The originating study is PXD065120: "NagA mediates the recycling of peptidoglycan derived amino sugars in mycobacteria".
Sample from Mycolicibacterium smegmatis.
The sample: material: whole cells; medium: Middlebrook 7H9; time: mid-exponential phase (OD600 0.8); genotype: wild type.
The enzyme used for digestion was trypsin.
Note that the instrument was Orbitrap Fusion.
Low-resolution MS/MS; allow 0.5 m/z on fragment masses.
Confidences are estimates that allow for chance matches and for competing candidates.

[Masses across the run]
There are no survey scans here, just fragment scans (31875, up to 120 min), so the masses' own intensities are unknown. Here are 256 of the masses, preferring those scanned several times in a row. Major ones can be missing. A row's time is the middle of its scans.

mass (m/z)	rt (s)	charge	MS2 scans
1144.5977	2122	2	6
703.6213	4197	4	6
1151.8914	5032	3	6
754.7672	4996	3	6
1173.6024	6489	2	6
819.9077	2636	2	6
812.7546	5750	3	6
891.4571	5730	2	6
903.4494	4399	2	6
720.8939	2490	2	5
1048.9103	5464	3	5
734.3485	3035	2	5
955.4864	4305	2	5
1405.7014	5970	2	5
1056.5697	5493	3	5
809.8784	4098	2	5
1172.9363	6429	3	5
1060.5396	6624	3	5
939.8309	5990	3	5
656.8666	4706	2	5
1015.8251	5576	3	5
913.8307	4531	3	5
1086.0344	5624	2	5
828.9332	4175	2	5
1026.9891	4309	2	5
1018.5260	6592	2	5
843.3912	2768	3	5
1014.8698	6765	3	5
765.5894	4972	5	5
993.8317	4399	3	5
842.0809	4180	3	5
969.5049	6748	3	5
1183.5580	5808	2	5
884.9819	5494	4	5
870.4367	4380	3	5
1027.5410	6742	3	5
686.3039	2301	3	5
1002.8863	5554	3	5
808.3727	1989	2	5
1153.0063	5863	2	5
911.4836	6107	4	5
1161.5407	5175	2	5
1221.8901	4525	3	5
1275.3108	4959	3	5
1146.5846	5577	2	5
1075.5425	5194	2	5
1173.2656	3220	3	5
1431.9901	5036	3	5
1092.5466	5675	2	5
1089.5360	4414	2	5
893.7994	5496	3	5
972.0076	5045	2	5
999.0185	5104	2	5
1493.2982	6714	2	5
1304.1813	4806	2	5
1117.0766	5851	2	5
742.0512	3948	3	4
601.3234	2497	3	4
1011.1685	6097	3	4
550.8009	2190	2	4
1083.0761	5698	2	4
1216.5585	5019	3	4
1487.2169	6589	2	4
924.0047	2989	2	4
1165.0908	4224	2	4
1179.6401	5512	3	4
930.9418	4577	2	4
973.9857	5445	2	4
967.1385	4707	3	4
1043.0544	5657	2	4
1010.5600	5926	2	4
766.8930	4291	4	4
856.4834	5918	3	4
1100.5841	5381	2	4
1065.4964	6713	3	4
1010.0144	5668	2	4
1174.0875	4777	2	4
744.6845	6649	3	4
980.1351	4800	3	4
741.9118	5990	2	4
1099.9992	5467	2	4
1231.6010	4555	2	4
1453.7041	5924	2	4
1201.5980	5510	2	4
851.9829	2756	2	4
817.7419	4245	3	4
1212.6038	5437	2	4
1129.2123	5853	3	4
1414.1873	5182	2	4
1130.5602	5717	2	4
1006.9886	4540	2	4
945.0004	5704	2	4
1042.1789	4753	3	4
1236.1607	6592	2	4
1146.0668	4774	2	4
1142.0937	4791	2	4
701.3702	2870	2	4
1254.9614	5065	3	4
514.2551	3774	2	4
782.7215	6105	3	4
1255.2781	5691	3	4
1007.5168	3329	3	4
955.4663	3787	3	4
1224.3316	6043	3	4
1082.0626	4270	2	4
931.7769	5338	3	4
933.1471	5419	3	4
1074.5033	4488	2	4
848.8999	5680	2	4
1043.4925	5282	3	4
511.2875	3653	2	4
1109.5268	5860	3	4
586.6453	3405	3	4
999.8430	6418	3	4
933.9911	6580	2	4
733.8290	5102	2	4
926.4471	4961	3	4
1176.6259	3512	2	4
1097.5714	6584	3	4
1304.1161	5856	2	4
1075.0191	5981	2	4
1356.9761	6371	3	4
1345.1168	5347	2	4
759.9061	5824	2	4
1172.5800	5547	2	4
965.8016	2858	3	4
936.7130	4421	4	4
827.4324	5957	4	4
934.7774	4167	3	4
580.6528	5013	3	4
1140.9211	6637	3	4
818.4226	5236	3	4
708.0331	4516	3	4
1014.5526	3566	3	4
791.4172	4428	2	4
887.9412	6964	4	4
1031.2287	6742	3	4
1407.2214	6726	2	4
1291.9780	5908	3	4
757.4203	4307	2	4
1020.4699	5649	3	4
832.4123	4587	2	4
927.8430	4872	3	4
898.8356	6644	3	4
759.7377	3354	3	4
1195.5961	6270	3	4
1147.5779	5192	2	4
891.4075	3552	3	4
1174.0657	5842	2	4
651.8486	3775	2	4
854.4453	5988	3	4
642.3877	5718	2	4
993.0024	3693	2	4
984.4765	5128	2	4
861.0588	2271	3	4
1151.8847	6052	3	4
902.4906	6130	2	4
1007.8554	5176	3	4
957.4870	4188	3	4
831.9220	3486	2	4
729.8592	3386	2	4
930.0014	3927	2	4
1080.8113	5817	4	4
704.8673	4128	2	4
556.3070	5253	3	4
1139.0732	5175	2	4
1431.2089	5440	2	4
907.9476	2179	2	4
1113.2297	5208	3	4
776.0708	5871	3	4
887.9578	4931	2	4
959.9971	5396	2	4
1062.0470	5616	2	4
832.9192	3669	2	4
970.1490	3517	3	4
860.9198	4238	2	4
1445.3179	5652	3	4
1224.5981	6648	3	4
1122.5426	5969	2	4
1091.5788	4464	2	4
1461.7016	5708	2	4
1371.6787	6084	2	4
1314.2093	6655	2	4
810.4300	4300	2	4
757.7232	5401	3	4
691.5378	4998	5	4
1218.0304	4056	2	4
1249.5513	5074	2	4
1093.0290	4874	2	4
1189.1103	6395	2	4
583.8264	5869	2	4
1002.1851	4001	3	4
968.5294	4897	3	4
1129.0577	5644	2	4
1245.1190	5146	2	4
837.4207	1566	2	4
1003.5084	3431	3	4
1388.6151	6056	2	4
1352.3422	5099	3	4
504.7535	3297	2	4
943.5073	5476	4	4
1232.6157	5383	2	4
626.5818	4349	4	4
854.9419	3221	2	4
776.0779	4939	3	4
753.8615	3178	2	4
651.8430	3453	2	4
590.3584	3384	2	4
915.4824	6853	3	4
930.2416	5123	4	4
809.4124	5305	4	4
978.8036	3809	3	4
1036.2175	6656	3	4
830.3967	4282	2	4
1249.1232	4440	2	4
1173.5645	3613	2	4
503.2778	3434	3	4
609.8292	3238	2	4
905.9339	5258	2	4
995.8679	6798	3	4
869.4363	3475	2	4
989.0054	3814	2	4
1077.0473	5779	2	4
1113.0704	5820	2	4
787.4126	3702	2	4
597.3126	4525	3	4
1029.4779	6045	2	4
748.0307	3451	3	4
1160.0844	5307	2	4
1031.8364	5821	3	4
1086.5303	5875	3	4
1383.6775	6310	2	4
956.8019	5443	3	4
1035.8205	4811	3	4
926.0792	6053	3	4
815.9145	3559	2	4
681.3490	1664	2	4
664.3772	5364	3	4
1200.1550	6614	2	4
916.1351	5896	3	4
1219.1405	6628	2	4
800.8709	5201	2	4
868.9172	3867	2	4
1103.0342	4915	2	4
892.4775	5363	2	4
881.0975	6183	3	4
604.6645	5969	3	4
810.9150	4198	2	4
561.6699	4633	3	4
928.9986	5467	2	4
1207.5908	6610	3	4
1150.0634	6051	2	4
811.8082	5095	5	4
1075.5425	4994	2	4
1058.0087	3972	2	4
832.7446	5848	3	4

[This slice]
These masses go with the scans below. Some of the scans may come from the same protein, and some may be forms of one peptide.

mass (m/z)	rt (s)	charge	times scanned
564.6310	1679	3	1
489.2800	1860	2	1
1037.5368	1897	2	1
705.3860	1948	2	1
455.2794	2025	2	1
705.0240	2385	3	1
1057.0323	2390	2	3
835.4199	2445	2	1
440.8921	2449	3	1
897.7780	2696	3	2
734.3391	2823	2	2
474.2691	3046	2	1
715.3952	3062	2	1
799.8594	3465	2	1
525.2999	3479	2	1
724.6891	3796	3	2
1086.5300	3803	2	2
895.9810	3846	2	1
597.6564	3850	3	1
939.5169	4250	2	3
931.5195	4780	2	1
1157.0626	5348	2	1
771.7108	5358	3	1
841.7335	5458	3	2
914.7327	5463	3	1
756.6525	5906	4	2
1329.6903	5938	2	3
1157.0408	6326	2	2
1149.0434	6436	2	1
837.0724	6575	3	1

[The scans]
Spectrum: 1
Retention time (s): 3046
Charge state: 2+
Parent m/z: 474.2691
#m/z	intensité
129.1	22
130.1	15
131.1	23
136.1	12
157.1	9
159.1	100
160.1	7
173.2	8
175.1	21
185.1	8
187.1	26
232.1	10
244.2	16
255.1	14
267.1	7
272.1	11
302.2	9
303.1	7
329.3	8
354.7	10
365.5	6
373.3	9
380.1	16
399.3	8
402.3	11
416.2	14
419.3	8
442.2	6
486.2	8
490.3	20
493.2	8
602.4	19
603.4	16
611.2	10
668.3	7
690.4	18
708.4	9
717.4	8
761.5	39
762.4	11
Plausible peptides:
1. SVASLAFPR [0.99]
Identified fragments: 157.1 = y1-H2O; 159.1 = a2; 175.1 = y1; 187.1 = b2; 255.1 = y2-NH3; 272.1 = y2; 302.2 = y5²⁺; 419.3 = y3; 490.3 = y4; 603.4 = y5; 690.4 = y6; 761.5 = y7; 762.4 = y7+i

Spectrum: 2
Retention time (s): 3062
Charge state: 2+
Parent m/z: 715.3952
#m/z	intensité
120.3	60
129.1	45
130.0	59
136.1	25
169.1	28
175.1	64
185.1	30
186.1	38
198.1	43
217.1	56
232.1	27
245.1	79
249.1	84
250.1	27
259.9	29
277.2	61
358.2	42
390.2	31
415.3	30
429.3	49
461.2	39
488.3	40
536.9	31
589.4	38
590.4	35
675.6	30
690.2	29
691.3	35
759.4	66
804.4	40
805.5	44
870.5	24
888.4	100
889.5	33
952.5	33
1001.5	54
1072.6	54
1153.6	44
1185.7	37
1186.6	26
Plausible peptides:
1. MLIAIEGVDGAGKR [0.99]
Identified fragments: 175.1 = y1; 217.1 = a2; 245.1 = b2; 358.2 = b3; 429.3 = b4; 488.3 = y5; 536.9 = y11²⁺; 759.4 = y8; 870.5 = y9-H2O; 888.4 = y9; 889.5 = y9+i; 1001.5 = y10; 1072.6 = y11; 1185.7 = y12; 1186.6 = y12+i

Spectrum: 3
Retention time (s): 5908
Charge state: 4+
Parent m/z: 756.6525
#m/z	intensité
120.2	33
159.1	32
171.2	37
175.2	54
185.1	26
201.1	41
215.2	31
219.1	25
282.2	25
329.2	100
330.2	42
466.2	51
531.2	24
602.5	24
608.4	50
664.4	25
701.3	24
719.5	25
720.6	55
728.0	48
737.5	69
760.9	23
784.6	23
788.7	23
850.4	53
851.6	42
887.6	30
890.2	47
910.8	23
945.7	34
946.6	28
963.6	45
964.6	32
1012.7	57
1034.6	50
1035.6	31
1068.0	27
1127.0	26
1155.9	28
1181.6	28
Plausible peptides:
1. LGSGGVMLPNHAPLAVAEQFALLEAAHPGR [0.90]
Identified fragments: 120.2 = F immonium; 171.2 = b2; 175.2 = y1; 329.2 = y3; 466.2 = y4; 531.2 = y15-H2O³⁺; 602.5 = b7; 608.4 = y6; 719.5 = y7-H2O; 737.5 = y7; 784.6 = b17-H2O²⁺ or a9; 850.4 = y8; 945.7 = y18²⁺; 963.6 = y9; 964.6 = y9+i; 1034.6 = y10; 1035.6 = y10+i; 1181.6 = y11

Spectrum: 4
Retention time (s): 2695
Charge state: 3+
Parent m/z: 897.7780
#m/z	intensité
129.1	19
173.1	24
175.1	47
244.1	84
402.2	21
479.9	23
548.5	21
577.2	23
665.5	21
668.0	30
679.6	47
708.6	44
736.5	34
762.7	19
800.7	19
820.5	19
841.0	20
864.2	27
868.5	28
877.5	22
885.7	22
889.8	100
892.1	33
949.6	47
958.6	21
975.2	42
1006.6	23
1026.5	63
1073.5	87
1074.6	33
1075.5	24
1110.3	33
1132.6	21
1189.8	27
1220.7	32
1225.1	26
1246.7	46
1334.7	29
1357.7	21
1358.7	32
Plausible peptides:
1. VIREETMVDFHGPSSGPGPGPAASAPK [0.90]
Identified fragments: 129.1 = y1-H2O; 244.1 = y2; 402.2 = y4; 479.9 = b8²⁺; 665.5 = b19³⁺; 668.0 = y16²⁺; 679.6 = b11²⁺; 736.5 = y17²⁺; 892.1 = prec-H2O³⁺; 949.6 = y11; 958.6 = b8; 1006.6 = y12; 1073.5 = b9; 1110.3 = b22²⁺; 1220.7 = b10; 1334.7 = y16; 1357.7 = b11

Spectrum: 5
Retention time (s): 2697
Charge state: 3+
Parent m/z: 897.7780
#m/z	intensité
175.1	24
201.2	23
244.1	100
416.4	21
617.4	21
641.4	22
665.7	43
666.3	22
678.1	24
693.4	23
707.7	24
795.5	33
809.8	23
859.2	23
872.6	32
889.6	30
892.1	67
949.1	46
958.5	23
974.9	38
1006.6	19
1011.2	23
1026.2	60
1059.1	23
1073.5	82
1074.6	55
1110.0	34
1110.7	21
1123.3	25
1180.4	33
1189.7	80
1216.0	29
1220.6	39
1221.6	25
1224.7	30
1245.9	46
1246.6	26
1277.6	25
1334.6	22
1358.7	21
The same precursor as scan 4 and at about the same time. Shared peaks include scan 4's b8, b9, b10, b19³⁺, b22²⁺, y2, y12 and y16.
Plausible peptides:
1. VIREETMVDFHGPSSGPGPGPAASAPK [0.99]
Identified fragments: 244.1 = y2; 641.4 = y7; 665.7 = b19³⁺; 707.7 = b12²⁺; 795.5 = y9; 809.8 = y18²⁺; 892.1 = prec-H2O³⁺; 949.1 = b18²⁺; 958.5 = b8; 1006.6 = y12; 1026.2 = b20²⁺; 1073.5 = b9; 1110.0 = b22²⁺; 1180.4 = y14; 1216.0 = b25-H2O²⁺ or b25-NH3²⁺; 1220.6 = b10; 1221.6 = b10+i; 1224.7 = b25²⁺; 1277.6 = y15; 1334.6 = y16

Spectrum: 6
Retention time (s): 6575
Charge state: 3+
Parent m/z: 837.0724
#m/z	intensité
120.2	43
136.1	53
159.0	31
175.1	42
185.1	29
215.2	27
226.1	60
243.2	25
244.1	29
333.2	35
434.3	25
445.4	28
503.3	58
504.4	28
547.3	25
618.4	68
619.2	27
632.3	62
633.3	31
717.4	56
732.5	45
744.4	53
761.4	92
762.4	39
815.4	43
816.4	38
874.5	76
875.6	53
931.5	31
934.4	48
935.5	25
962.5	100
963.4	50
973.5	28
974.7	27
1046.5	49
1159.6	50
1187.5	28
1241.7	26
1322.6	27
Plausible peptides:
1. DDRDIEAFPQYLDDVVALMGAR [0.99]
Identified fragments: 120.2 = F immonium; 136.1 = Y immonium; 175.1 = y1; 185.1 = b3-H2O²⁺; 434.3 = y4; 547.3 = y5; 618.4 = y6; 619.2 = y6+i; 717.4 = y7; 732.5 = b12²⁺; 744.4 = b6; 815.4 = b7; 931.5 = y9; 962.5 = b8; 963.4 = b8+i; 1046.5 = y10; 1159.6 = y11; 1187.5 = b10; 1322.6 = y12

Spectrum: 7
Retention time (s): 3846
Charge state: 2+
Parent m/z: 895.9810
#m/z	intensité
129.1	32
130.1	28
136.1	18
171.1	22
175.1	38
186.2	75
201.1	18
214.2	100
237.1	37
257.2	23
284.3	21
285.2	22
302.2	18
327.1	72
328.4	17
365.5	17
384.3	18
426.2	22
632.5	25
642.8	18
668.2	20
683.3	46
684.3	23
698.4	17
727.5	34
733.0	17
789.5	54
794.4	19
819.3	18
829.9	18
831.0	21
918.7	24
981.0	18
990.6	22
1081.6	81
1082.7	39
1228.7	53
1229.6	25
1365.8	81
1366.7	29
Plausible peptides:
1. NVIVHFYNSTSILQR [0.99]
Identified fragments: 136.1 = Y immonium; 175.1 = y1; 186.2 = a2; 214.2 = b2; 285.2 = y2-H2O; 327.1 = b3; 426.2 = b4; 683.3 = y11²⁺; 733.0 = y12²⁺; 789.5 = y13²⁺; 918.7 = y8; 1081.6 = y9; 1082.7 = y9+i; 1228.7 = y10; 1229.6 = y10+i; 1365.8 = y11; 1366.7 = y11+i

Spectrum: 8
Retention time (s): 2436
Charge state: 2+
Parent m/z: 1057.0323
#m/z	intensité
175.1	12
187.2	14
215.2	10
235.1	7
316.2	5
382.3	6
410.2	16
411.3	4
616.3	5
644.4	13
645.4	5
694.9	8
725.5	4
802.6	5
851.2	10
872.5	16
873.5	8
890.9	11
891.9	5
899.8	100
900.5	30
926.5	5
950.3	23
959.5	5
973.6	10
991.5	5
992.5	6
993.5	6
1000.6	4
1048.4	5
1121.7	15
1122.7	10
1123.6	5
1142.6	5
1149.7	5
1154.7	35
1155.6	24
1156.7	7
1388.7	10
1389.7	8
Plausible peptides:
1. TITPPSGAPHPGQPAWNTQR [0.90]
Identified fragments: 175.1 = y1; 187.2 = a2; 215.2 = b2; 316.2 = b3; 694.9 = y12²⁺; 725.5 = b8; 802.6 = y15²⁺; 851.2 = y16²⁺; 872.5 = y7; 873.5 = y7+i; 899.8 = y17²⁺; 950.3 = y18²⁺; 959.5 = b10; 1000.6 = y8; 1154.7 = y10; 1155.6 = y10+i; 1388.7 = y12; 1389.7 = y12+i

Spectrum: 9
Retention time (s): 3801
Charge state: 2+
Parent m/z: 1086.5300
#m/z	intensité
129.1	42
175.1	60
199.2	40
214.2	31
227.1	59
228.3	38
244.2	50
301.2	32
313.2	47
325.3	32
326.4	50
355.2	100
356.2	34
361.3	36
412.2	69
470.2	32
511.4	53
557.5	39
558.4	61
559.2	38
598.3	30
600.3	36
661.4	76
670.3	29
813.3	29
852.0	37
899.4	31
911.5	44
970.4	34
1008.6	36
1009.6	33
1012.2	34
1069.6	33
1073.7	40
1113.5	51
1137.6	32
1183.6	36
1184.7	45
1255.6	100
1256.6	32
Plausible peptides:
1. TDQTTADALAATTHLAQTADR [0.90]
Identified fragments: 175.1 = y1; 199.2 = b2-H2O; 361.3 = y3; 557.5 = y10²⁺; 600.3 = b6-H2O; 661.4 = y6; 813.3 = y16²⁺; 899.4 = b9-H2O; 911.5 = y8; 1113.5 = y10; 1184.7 = y11; 1255.6 = y12; 1256.6 = y12+i

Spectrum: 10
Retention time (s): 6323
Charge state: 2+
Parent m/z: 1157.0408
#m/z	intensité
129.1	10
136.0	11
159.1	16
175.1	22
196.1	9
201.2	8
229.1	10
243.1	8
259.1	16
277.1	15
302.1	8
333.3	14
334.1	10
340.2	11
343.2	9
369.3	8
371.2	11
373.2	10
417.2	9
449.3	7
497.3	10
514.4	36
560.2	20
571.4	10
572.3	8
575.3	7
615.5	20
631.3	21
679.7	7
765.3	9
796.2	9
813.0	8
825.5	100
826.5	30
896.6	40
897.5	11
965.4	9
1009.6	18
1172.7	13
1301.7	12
Plausible peptides:
1. EM(ox)WDAFSEEYLAPITPLER [0.99]
Identified fragments: 136.0 = Y immonium; 159.1 = W immonium; 175.1 = y1; 259.1 = b2-H2O; 277.1 = b2; 417.2 = y3; 497.3 = y4-NH3; 514.4 = y4; 560.2 = b4-H2O; 615.5 = y5; 631.3 = b5-H2O; 796.2 = b6; 825.5 = y7; 826.5 = y7+i; 896.6 = y8; 897.5 = y8+i; 1009.6 = y9; 1172.7 = y10; 1301.7 = y11

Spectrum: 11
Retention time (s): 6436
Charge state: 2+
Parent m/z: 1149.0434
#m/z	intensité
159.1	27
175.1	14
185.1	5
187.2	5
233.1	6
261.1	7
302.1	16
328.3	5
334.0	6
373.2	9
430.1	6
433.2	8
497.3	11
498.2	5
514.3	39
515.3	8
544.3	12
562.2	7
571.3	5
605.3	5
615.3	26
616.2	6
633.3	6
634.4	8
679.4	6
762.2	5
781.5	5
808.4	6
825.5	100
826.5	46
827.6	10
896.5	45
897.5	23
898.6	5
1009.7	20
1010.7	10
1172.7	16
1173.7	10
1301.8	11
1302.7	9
Against scan 10, this peptide measures about 15.99 Da lighter. Shared peaks include scan 10's y1, y4, y7, y8, y9, y10 and y11. Moved by the same mass: that scan's b2 to 261.1.
Plausible peptides:
1. EMWDAFSEEYLAPITPLER [0.99]
Identified fragments: 159.1 = W immonium; 175.1 = y1; 233.1 = a2; 261.1 = b2; 497.3 = y4-NH3; 498.2 = y4-NH3+i; 514.3 = y4; 515.3 = y4+i; 544.3 = b4-H2O; 562.2 = b4; 605.3 = a5; 615.3 = b5-H2O or y5; 633.3 = b5; 762.2 = b6-H2O; 808.4 = y7-NH3; 825.5 = y7; 826.5 = y7+i; 896.5 = y8; 897.5 = y8+i; 1009.7 = y9; 1010.7 = y9+i; 1172.7 = y10; 1173.7 = y10+i; 1301.8 = y11; 1302.7 = y11+i

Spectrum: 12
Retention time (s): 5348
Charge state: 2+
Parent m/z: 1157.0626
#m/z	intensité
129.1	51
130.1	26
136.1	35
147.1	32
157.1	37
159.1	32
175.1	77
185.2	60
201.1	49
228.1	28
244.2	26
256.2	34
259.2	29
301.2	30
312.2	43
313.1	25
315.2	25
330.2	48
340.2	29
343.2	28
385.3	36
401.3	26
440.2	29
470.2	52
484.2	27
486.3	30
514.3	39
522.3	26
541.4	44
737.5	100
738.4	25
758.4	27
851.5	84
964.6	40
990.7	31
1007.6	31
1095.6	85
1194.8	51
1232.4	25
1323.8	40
Plausible peptides:
1. ALAEEFDVDEVMINPVASAHR [0.99]
Identified fragments: 157.1 = a2 or y1-H2O; 175.1 = y1; 185.2 = b2; 228.1 = a3; 256.2 = b3; 312.2 = y2; 385.3 = b4; 470.2 = y4; 514.3 = b5; 541.4 = y5; 737.5 = y7; 738.4 = y7+i; 758.4 = b7-H2O; 851.5 = y8; 964.6 = y9; 1095.6 = y10; 1194.8 = y11; 1323.8 = y12

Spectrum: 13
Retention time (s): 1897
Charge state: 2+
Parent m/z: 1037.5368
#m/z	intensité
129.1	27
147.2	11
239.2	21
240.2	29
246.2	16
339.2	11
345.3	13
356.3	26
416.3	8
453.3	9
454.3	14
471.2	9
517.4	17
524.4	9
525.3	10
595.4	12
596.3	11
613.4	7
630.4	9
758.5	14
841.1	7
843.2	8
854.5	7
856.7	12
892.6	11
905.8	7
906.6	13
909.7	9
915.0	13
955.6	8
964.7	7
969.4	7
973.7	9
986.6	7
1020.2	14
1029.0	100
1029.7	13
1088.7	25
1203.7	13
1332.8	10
Plausible peptides:
1. QKVDAAEEDGGTDKITAVVK [0.99]
Identified fragments: 129.1 = y1-H2O; 147.2 = y1; 239.2 = b2-H2O; 240.2 = b2-NH3; 246.2 = y2; 339.2 = b3-NH3; 345.3 = y3; 356.3 = b3; 416.3 = y4; 453.3 = b4-H2O; 454.3 = b4-NH3; 471.2 = b4; 517.4 = y5; 524.4 = b5-H2O; 525.3 = b5-NH3; 595.4 = b6-H2O; 630.4 = y6; 854.5 = b8-NH3; 909.7 = y18²⁺; 915.0 = b18²⁺; 955.6 = b19-H2O²⁺; 969.4 = b9-NH3; 973.7 = y19²⁺; 986.6 = b9; 1029.0 = prec-H2O²⁺; 1088.7 = y11; 1203.7 = y12; 1332.8 = y13

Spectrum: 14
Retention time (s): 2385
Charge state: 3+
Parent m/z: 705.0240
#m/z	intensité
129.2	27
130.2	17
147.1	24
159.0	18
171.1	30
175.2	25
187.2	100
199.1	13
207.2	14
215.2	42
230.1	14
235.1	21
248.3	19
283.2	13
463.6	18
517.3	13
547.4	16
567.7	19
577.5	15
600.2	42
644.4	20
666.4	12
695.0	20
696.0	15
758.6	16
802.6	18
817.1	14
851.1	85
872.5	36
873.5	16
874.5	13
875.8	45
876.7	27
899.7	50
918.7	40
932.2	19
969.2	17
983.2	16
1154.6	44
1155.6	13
The same neutral mass as scan 8, at another charge. The peaks in common include scan 8's b2, y1, y7, y10, y12²⁺, y15²⁺, y16²⁺ and y17²⁺.
Plausible peptides:
1. TITPPSGAPHPGQPAWNTQR [0.90]
Identified fragments: 159.0 = W immonium; 175.2 = y1; 187.2 = a2; 207.2 = b4²⁺; 215.2 = b2; 567.7 = y16³⁺; 600.2 = y17³⁺; 695.0 = y12²⁺; 802.6 = y15²⁺; 851.1 = y16²⁺; 872.5 = y7; 873.5 = y7+i; 899.7 = y17²⁺; 1154.6 = y10; 1155.6 = y10+i

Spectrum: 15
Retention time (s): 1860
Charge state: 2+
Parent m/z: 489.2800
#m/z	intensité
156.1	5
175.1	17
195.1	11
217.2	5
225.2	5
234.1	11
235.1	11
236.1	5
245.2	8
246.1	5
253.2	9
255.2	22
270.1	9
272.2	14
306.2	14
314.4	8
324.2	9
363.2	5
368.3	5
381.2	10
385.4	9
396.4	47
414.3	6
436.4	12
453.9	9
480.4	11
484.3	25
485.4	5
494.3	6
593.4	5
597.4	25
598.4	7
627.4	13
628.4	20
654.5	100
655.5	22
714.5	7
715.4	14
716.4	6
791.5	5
Plausible peptides:
1. ADHGLVLPR [0.99]
Identified fragments: 175.1 = y1; 255.2 = y2-NH3; 272.2 = y2; 306.2 = b3-H2O; 324.2 = b3; 363.2 = b4-H2O; 368.3 = y3-NH3; 381.2 = b4; 385.4 = y3; 396.4 = y7²⁺; 453.9 = y8²⁺; 480.4 = prec-H2O²⁺; 484.3 = y4; 485.4 = y4+i; 494.3 = b5; 593.4 = b6; 597.4 = y5; 598.4 = y5+i; 654.5 = y6; 655.5 = y6+i; 791.5 = y7

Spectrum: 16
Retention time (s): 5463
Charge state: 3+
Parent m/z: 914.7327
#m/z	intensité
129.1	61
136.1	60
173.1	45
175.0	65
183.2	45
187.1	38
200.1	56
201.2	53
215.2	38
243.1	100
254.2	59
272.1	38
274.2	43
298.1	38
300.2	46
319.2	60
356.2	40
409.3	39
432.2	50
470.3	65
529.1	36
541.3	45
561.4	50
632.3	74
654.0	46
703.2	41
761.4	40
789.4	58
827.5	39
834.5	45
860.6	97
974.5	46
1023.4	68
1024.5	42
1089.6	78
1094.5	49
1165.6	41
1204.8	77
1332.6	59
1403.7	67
Plausible peptides:
1. DYSEHAMSAGEEAQAAAYVEAEIDGK [0.90]
Identified fragments: 136.1 = Y immonium; 319.2 = y3; 432.2 = y4; 561.4 = y5; 632.3 = y6 or b5; 703.2 = b6; 761.4 = y7; 789.4 = b15²⁺; 834.5 = b7; 860.6 = y8; 1023.4 = y9; 1024.5 = y9+i; 1094.5 = y10; 1165.6 = y11

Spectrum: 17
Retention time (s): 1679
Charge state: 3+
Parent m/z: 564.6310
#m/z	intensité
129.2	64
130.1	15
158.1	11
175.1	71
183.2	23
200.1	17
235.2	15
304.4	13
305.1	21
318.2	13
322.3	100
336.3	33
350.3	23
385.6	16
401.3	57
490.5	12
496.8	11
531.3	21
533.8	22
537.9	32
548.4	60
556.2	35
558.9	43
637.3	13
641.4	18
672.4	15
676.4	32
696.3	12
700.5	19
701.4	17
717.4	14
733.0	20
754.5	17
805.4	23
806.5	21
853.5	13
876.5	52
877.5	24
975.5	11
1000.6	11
Plausible peptides:
1. QVKDM(ox)VVAEKFPER [0.99]
Identified fragments: 158.1 = y1-NH3; 175.1 = y1; 200.1 = a2; 304.4 = y2; 401.3 = y3; 531.3 = y4-NH3; 537.9 = y9²⁺; 548.4 = y4; 558.9 = prec-H2O³⁺; 676.4 = y5; 717.4 = b6; 733.0 = y12²⁺; 805.4 = y6; 876.5 = y7; 877.5 = y7+i; 975.5 = y8

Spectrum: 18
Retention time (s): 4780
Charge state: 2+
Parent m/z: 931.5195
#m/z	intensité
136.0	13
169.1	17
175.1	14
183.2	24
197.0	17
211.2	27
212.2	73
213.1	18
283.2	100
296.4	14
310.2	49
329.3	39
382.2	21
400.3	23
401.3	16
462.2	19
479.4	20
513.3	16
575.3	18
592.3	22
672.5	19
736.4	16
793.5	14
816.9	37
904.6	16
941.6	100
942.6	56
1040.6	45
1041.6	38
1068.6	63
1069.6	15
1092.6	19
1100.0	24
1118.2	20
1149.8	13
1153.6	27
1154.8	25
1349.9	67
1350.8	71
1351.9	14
Plausible peptides:
1. VMPNAPVIVGGGVSALAPGR [0.99]
Identified fragments: 175.1 = y1; 310.2 = b3-H2O; 329.3 = y3; 382.2 = y4-H2O; 400.3 = y4; 513.3 = b5 or y5; 592.3 = b6-H2O; 816.9 = y18²⁺; 904.6 = b9-NH3; 941.6 = y11; 942.6 = y11+i; 1040.6 = y12; 1092.6 = b12; 1153.6 = y13; 1154.8 = y13+i; 1349.9 = y15; 1350.8 = y15+i

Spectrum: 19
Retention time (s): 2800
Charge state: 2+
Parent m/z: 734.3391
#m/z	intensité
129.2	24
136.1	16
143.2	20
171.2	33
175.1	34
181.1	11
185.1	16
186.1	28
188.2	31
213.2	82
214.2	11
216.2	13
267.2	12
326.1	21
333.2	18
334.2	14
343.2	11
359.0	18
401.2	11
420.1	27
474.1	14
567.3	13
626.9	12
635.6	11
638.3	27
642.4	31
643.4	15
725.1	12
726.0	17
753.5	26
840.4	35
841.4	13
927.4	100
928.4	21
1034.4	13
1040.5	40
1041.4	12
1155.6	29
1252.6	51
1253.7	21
Plausible peptides:
1. NTPDISSDAFSTGR [0.99]
Identified fragments: 175.1 = y1; 188.2 = a2; 216.2 = b2; 333.2 = y3; 420.1 = y4; 567.3 = y5; 626.9 = y12²⁺; 638.3 = y6; 725.1 = prec-H2O²⁺; 753.5 = y7; 840.4 = y8; 841.4 = y8+i; 927.4 = y9; 928.4 = y9+i; 1040.5 = y10; 1041.4 = y10+i; 1155.6 = y11; 1252.6 = y12; 1253.7 = y12+i

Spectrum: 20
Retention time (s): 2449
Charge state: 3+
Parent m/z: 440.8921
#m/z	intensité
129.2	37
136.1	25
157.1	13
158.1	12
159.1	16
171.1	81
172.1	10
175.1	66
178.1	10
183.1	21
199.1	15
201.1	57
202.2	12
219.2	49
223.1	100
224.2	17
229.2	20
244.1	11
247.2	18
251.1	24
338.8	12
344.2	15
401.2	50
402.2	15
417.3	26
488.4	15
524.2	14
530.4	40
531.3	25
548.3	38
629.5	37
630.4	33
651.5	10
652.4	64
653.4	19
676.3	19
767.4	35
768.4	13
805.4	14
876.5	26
Against scan 17, the neutral mass is about 371.22 Da lighter. The peaks in common include scan 17's y1, y3, y4, y5, y6 and y7.
Plausible peptides:
1. DMVVAEKFPER [0.99]
Identified fragments: 157.1 = y1-H2O; 175.1 = y1; 201.1 = y3²⁺; 219.2 = a2; 229.2 = b2-H2O; 247.2 = b2; 338.8 = y5²⁺; 401.2 = y3; 402.2 = y3+i; 488.4 = y8²⁺; 548.3 = y4; 676.3 = y5; 805.4 = y6; 876.5 = y7

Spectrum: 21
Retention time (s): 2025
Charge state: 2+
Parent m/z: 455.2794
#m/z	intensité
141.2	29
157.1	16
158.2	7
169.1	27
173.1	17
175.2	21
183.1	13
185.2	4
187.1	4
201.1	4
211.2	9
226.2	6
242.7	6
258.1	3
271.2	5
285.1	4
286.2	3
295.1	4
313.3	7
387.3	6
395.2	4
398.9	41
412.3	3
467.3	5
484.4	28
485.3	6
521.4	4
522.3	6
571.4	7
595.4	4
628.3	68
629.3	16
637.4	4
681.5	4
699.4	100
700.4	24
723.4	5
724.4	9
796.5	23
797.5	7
Plausible peptides:
1. LPAGSPVIR [0.99]
Identified fragments: 157.1 = y1-H2O; 175.2 = y1; 183.1 = a2; 211.2 = b2; 242.7 = y4²⁺; 271.2 = y2-NH3; 387.3 = y3; 398.9 = y8²⁺; 467.3 = y4-NH3; 484.4 = y4; 485.3 = y4+i; 571.4 = y5; 628.3 = y6; 629.3 = y6+i; 681.5 = y7-H2O; 699.4 = y7; 700.4 = y7+i; 796.5 = y8; 797.5 = y8+i

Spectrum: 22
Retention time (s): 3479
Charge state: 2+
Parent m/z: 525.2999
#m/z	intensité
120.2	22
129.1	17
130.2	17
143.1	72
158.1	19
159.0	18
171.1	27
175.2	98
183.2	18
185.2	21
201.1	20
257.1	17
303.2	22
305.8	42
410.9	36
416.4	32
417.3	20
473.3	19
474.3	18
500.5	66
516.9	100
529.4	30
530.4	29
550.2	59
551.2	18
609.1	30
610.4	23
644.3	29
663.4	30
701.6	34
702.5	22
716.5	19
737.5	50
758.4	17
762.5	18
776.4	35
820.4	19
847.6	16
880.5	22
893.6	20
Plausible peptides:
1. RMFDLLVR [0.99]
Identified fragments: 120.2 = F immonium; 129.1 = a1; 158.1 = y1-NH3; 175.2 = y1; 257.1 = y2-NH3; 500.5 = y4; 550.2 = b4; 551.2 = b4+i; 663.4 = b5; 758.4 = b6-H2O; 762.5 = y6; 776.4 = b6; 893.6 = y7

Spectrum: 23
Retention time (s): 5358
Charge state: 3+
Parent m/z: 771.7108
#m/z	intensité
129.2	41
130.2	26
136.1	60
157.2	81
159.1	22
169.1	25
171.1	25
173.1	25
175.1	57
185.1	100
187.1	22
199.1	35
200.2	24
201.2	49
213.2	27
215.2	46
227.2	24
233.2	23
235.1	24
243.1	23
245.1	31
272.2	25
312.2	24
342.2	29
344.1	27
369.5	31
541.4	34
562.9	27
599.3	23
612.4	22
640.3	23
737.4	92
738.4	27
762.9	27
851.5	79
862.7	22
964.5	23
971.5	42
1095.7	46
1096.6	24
The same neutral mass as scan 12, at another charge and at about the same time. The peaks in common include that scan's b2, y1, y2, y5, y7, y8, y9 and y10.
Plausible peptides:
1. ALAEEFDVDEVMINPVASAHR [0.90]
Identified fragments: 157.2 = a2 or y1-H2O; 175.1 = y1; 185.1 = b2; 312.2 = y2; 369.5 = y7²⁺; 541.4 = y5; 640.3 = y6; 737.4 = y7; 738.4 = y7+i; 851.5 = y8; 964.5 = y9; 1095.7 = y10; 1096.6 = y10+i

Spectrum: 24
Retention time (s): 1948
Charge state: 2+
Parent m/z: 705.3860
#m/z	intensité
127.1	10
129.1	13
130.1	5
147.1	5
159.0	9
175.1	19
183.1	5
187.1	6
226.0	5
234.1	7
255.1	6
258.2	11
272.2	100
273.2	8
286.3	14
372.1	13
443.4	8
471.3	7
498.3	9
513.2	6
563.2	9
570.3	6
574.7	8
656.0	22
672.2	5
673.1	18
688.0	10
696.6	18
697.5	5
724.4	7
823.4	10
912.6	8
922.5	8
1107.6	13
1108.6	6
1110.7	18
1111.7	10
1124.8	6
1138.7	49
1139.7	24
Plausible peptides:
1. VWGQVVSRPEPR [0.99]
Identified fragments: 159.0 = W immonium; 175.1 = y1; 255.1 = y2-NH3; 258.2 = a2; 272.2 = y2; 286.3 = b2; 443.4 = a4; 471.3 = b4; 498.3 = y4; 563.2 = y10²⁺; 570.3 = b5; 656.0 = y11²⁺; 696.6 = prec-H2O²⁺; 724.4 = y6-NH3; 823.4 = y7-NH3; 912.6 = b8; 922.5 = y8-NH3; 1107.6 = y10-NH3; 1108.6 = y10-NH3+i; 1110.7 = a10; 1124.8 = y10; 1138.7 = b10; 1139.7 = b10+i

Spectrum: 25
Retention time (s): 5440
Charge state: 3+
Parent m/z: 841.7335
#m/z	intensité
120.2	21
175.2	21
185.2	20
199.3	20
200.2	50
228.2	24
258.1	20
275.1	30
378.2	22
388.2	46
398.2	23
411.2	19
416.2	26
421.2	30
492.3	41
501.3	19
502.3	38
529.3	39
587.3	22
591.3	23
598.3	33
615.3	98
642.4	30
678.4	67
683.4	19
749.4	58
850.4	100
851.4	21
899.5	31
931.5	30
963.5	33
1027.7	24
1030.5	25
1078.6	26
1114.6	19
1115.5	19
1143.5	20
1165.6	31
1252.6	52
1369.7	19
Plausible peptides:
1. MGYKEIEVGFPSASQTDFDFVR [0.90]
Identified fragments: 120.2 = F immonium; 175.2 = y1; 421.2 = y3; 591.3 = b5-H2O; 683.4 = y5; 899.5 = y7; 1027.7 = y8; 1114.6 = y9; 1369.7 = y12

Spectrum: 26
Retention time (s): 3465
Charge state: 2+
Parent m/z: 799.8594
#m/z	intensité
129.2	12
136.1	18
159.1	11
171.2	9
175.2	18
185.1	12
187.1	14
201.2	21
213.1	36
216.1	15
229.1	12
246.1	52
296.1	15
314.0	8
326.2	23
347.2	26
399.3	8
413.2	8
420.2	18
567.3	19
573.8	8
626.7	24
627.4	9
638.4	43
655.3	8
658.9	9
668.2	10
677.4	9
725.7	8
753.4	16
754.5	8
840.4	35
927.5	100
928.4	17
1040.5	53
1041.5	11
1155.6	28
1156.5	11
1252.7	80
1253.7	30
Relative to scan 19, this peptide measures about 131.04 Da heavier. The peaks in common include that scan's y6, y7, y8, y9, y10, y11, y12 and y12²⁺. Moved by the same mass: scan 19's b2 to 347.2 (b3 here).
Plausible peptides:
1. MNTPDISSDAFSTGR [0.99]
Identified fragments: 175.2 = y1; 229.1 = b2-NH3; 246.1 = b2; 347.2 = b3; 420.2 = y4; 567.3 = y5; 626.7 = y12²⁺; 638.4 = y6; 655.3 = b6-NH3; 677.4 = y13²⁺; 753.4 = y7; 754.5 = y7+i; 840.4 = y8; 927.5 = y9; 928.4 = y9+i; 1040.5 = y10; 1041.5 = y10+i; 1155.6 = y11; 1156.5 = y11+i; 1252.7 = y12; 1253.7 = y12+i

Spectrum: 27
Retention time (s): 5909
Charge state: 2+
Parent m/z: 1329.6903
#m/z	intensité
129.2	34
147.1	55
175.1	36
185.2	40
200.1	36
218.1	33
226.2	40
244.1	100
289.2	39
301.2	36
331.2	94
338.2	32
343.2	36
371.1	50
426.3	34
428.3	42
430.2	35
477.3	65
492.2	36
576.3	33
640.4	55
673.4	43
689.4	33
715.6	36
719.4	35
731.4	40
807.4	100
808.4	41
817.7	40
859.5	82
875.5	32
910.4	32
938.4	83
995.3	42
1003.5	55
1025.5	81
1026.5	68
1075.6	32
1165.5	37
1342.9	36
Plausible peptides:
1. RLQIEFSQVIQQITDGEGGEVSPK [0.90]
Identified fragments: 129.2 = a1; 147.1 = y1; 226.2 = y2-H2O; 244.1 = y2; 331.2 = y3; 430.2 = y4; 640.4 = b5; 673.4 = y7; 859.5 = y9; 1075.6 = y11; 1342.9 = b11

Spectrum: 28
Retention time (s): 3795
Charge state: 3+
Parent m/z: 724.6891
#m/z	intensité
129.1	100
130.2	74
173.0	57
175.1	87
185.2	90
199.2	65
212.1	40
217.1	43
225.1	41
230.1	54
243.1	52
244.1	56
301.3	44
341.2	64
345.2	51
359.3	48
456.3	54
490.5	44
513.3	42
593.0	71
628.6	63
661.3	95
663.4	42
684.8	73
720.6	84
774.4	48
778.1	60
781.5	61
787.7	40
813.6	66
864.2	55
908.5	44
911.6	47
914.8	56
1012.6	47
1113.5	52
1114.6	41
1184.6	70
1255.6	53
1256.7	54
The same neutral mass as scan 9, at another charge and at about the same time. Shared peaks include that scan's y1, y6, y8, y10, y11, y12 and y16²⁺.
Plausible peptides:
1. TDQTTADALAATTHLAQTADR [0.99]
Identified fragments: 175.1 = y1; 217.1 = b2; 345.2 = b3; 593.0 = y11²⁺; 628.6 = y12²⁺; 661.3 = y6; 684.8 = y13²⁺; 720.6 = y14²⁺; 774.4 = y7; 778.1 = y15²⁺; 813.6 = y16²⁺; 864.2 = y17²⁺; 911.6 = y8; 914.8 = y18²⁺; 1012.6 = y9; 1113.5 = y10; 1114.6 = y10+i; 1184.6 = y11; 1255.6 = y12

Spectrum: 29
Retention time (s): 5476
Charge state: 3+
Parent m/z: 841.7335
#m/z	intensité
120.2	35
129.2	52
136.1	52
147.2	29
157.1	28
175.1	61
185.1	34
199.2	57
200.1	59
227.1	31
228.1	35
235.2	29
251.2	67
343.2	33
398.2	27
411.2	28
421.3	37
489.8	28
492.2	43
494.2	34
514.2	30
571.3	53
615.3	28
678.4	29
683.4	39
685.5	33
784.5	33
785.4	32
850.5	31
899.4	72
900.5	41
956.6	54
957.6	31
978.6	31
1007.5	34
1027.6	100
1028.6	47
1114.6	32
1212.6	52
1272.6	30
The same precursor as scan 25. Shared peaks include scan 25's y1, y3, y5, y7, y8 and y9.
Plausible peptides:
1. MGYKEIEVGFPSASQTDFDFVR [0.90]
Identified fragments: 120.2 = F immonium; 136.1 = Y immonium; 157.1 = y1-H2O; 175.1 = y1; 421.3 = y3; 514.2 = y8²⁺; 683.4 = y5; 685.5 = y12²⁺; 899.4 = y7; 900.5 = y7+i; 1007.5 = b9; 1027.6 = y8; 1028.6 = y8+i; 1114.6 = y9; 1272.6 = y11

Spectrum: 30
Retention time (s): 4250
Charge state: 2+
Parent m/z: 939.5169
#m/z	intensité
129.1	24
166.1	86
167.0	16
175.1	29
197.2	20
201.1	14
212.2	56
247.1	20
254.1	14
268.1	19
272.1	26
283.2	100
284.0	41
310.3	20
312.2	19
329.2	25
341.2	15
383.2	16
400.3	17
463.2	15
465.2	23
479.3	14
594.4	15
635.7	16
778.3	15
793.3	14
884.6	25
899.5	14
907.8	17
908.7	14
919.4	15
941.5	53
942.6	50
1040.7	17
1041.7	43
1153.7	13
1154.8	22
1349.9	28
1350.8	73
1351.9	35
Against scan 18, the neutral mass is about 15.99 Da heavier. Recurring here: that scan's y1, y3, y4, y11, y12, y13 and y15.
Plausible peptides:
1. VM(ox)PNAPVIVGGGVSALAPGR [0.90]
Identified fragments: 175.1 = y1; 247.1 = b2; 312.2 = y3-NH3; 329.2 = y3; 383.2 = y4-NH3; 400.3 = y4; 884.6 = y10; 919.4 = b9-H2O; 941.5 = y11; 1040.7 = y12; 1153.7 = y13; 1349.9 = y15

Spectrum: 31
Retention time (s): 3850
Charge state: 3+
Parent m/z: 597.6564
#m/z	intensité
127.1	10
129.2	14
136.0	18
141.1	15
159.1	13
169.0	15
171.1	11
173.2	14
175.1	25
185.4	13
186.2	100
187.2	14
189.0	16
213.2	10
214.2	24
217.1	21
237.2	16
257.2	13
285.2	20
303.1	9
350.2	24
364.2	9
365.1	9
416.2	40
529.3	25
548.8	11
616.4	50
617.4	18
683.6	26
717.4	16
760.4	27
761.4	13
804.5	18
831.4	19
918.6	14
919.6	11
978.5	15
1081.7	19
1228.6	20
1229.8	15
Same neutral mass as scan 7, at another charge and at about the same time. Recurring here: scan 7's b2, y1, y8, y9, y10 and y11²⁺.
Plausible peptides:
1. NVIVHFYNSTSILQR [0.99]
Identified fragments: 136.0 = Y immonium; 175.1 = y1; 186.2 = a2; 214.2 = b2; 285.2 = y2-H2O; 303.1 = y2; 416.2 = y3; 529.3 = y4; 616.4 = y5; 617.4 = y5+i; 683.6 = y11²⁺; 717.4 = y6; 804.5 = y7; 918.6 = y8; 919.6 = y8+i; 1081.7 = y9; 1228.6 = y10; 1229.8 = y10+i

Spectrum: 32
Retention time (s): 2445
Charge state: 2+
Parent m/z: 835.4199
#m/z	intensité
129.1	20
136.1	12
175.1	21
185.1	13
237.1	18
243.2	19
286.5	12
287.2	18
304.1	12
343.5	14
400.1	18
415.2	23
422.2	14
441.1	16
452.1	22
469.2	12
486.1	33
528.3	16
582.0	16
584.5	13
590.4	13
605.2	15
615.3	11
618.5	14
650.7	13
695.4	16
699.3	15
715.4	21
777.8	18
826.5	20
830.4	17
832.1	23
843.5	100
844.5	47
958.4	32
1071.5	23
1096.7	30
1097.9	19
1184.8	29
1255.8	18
Plausible peptides:
1. DGNQALIDPMSPQRK [0.99]
Identified fragments: 129.1 = y1-H2O; 287.2 = b3; 415.2 = b4; 422.2 = y7²⁺; 469.2 = b5-NH3; 486.1 = b5; 528.3 = y4; 615.3 = y5; 695.4 = b7-NH3; 843.5 = y7; 844.5 = y7+i; 958.4 = y8; 1071.5 = y9; 1184.8 = y10; 1255.8 = y11

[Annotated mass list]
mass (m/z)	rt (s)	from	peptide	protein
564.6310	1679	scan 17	QVKDM(ox)VVAEKFPER	proC
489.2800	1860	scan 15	ADHGLVLPR	leuA
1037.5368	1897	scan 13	QKVDAAEEDGGTDKITAVVK	leuA
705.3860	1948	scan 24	VWGQVVSRPEPR	D-amino acid deaminase (I7GG35)
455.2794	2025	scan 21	LPAGSPVIR	proC
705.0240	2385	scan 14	TITPPSGAPHPGQPAWNTQR	leuA
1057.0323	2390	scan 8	TITPPSGAPHPGQPAWNTQR	leuA
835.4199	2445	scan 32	DGNQALIDPMSPQRK	leuA
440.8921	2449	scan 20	DMVVAEKFPER	proC
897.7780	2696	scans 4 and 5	VIREETMVDFHGPSSGPGPGPAASAPK	Protein kinase (I7FNL3)
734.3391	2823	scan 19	NTPDISSDAFSTGR	leuA
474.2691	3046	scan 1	SVASLAFPR	Thymidylate kinase (A0QTK1)
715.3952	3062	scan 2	MLIAIEGVDGAGKR	Thymidylate kinase (A0QTK1)
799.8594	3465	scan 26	MNTPDISSDAFSTGR	leuA
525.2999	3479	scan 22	RMFDLLVR	leuA
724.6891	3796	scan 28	TDQTTADALAATTHLAQTADR	Luciferase-like monooxygenase (I7GDC7)
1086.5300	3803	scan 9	TDQTTADALAATTHLAQTADR	Luciferase-like monooxygenase (I7GDC7)
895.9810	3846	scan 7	NVIVHFYNSTSILQR	leuA
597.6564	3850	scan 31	NVIVHFYNSTSILQR	leuA
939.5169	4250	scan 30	VM(ox)PNAPVIVGGGVSALAPGR	proC
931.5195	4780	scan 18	VMPNAPVIVGGGVSALAPGR	proC
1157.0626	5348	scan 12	ALAEEFDVDEVMINPVASAHR	Luciferase-like monooxygenase (I7GDC7)
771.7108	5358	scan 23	ALAEEFDVDEVMINPVASAHR	Luciferase-like monooxygenase (I7GDC7)
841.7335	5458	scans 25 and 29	MGYKEIEVGFPSASQTDFDFVR	leuA
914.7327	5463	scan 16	DYSEHAMSAGEEAQAAAYVEAEIDGK	leuA
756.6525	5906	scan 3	LGSGGVMLPNHAPLAVAEQFALLEAAHPGR	Luciferase-like monooxygenase (I7GDC7)
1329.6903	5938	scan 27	RLQIEFSQVIQQITDGEGGEVSPK	leuA
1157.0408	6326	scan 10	EM(ox)WDAFSEEYLAPITPLER	leuA
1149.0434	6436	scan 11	EMWDAFSEEYLAPITPLER	leuA
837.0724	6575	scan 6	DDRDIEAFPQYLDDVVALMGAR	Luciferase-like monooxygenase (I7GDC7)

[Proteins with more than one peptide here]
- Scans 1 and 2: 2 peptides of Thymidylate kinase (MSMEG_1873, A0QTK1). These scans cover residues 1-14 and 30-38 of its 210 residues.
- Scans 3, 6, 9, 12, 23 and 28: 4 peptides of Luciferase-like monooxygenase (MSMEI_4902, I7GDC7). These scans cover residues 13-33, 71-100, 126-147 and 307-327 of its 349 residues.
- Scans 7, 8, 10, 11, 13, 14, 15, 16, 19, 22, 25, 26, 27, 29, 31 and 32: 12 peptides of 2-isopropylmalate synthase (leuA, I7GGA0). These scans cover residues 1-35, 79-93, 95-124, 161-175, 441-492, 495-514 and 548-573 of its 602 residues.
- Scans 17, 18, 20, 21 and 30: 4 peptides of Pyrroline-5-carboxylate reductase (proC, I7F763). These scans cover residues 26-39 and 112-140 of its 286 residues.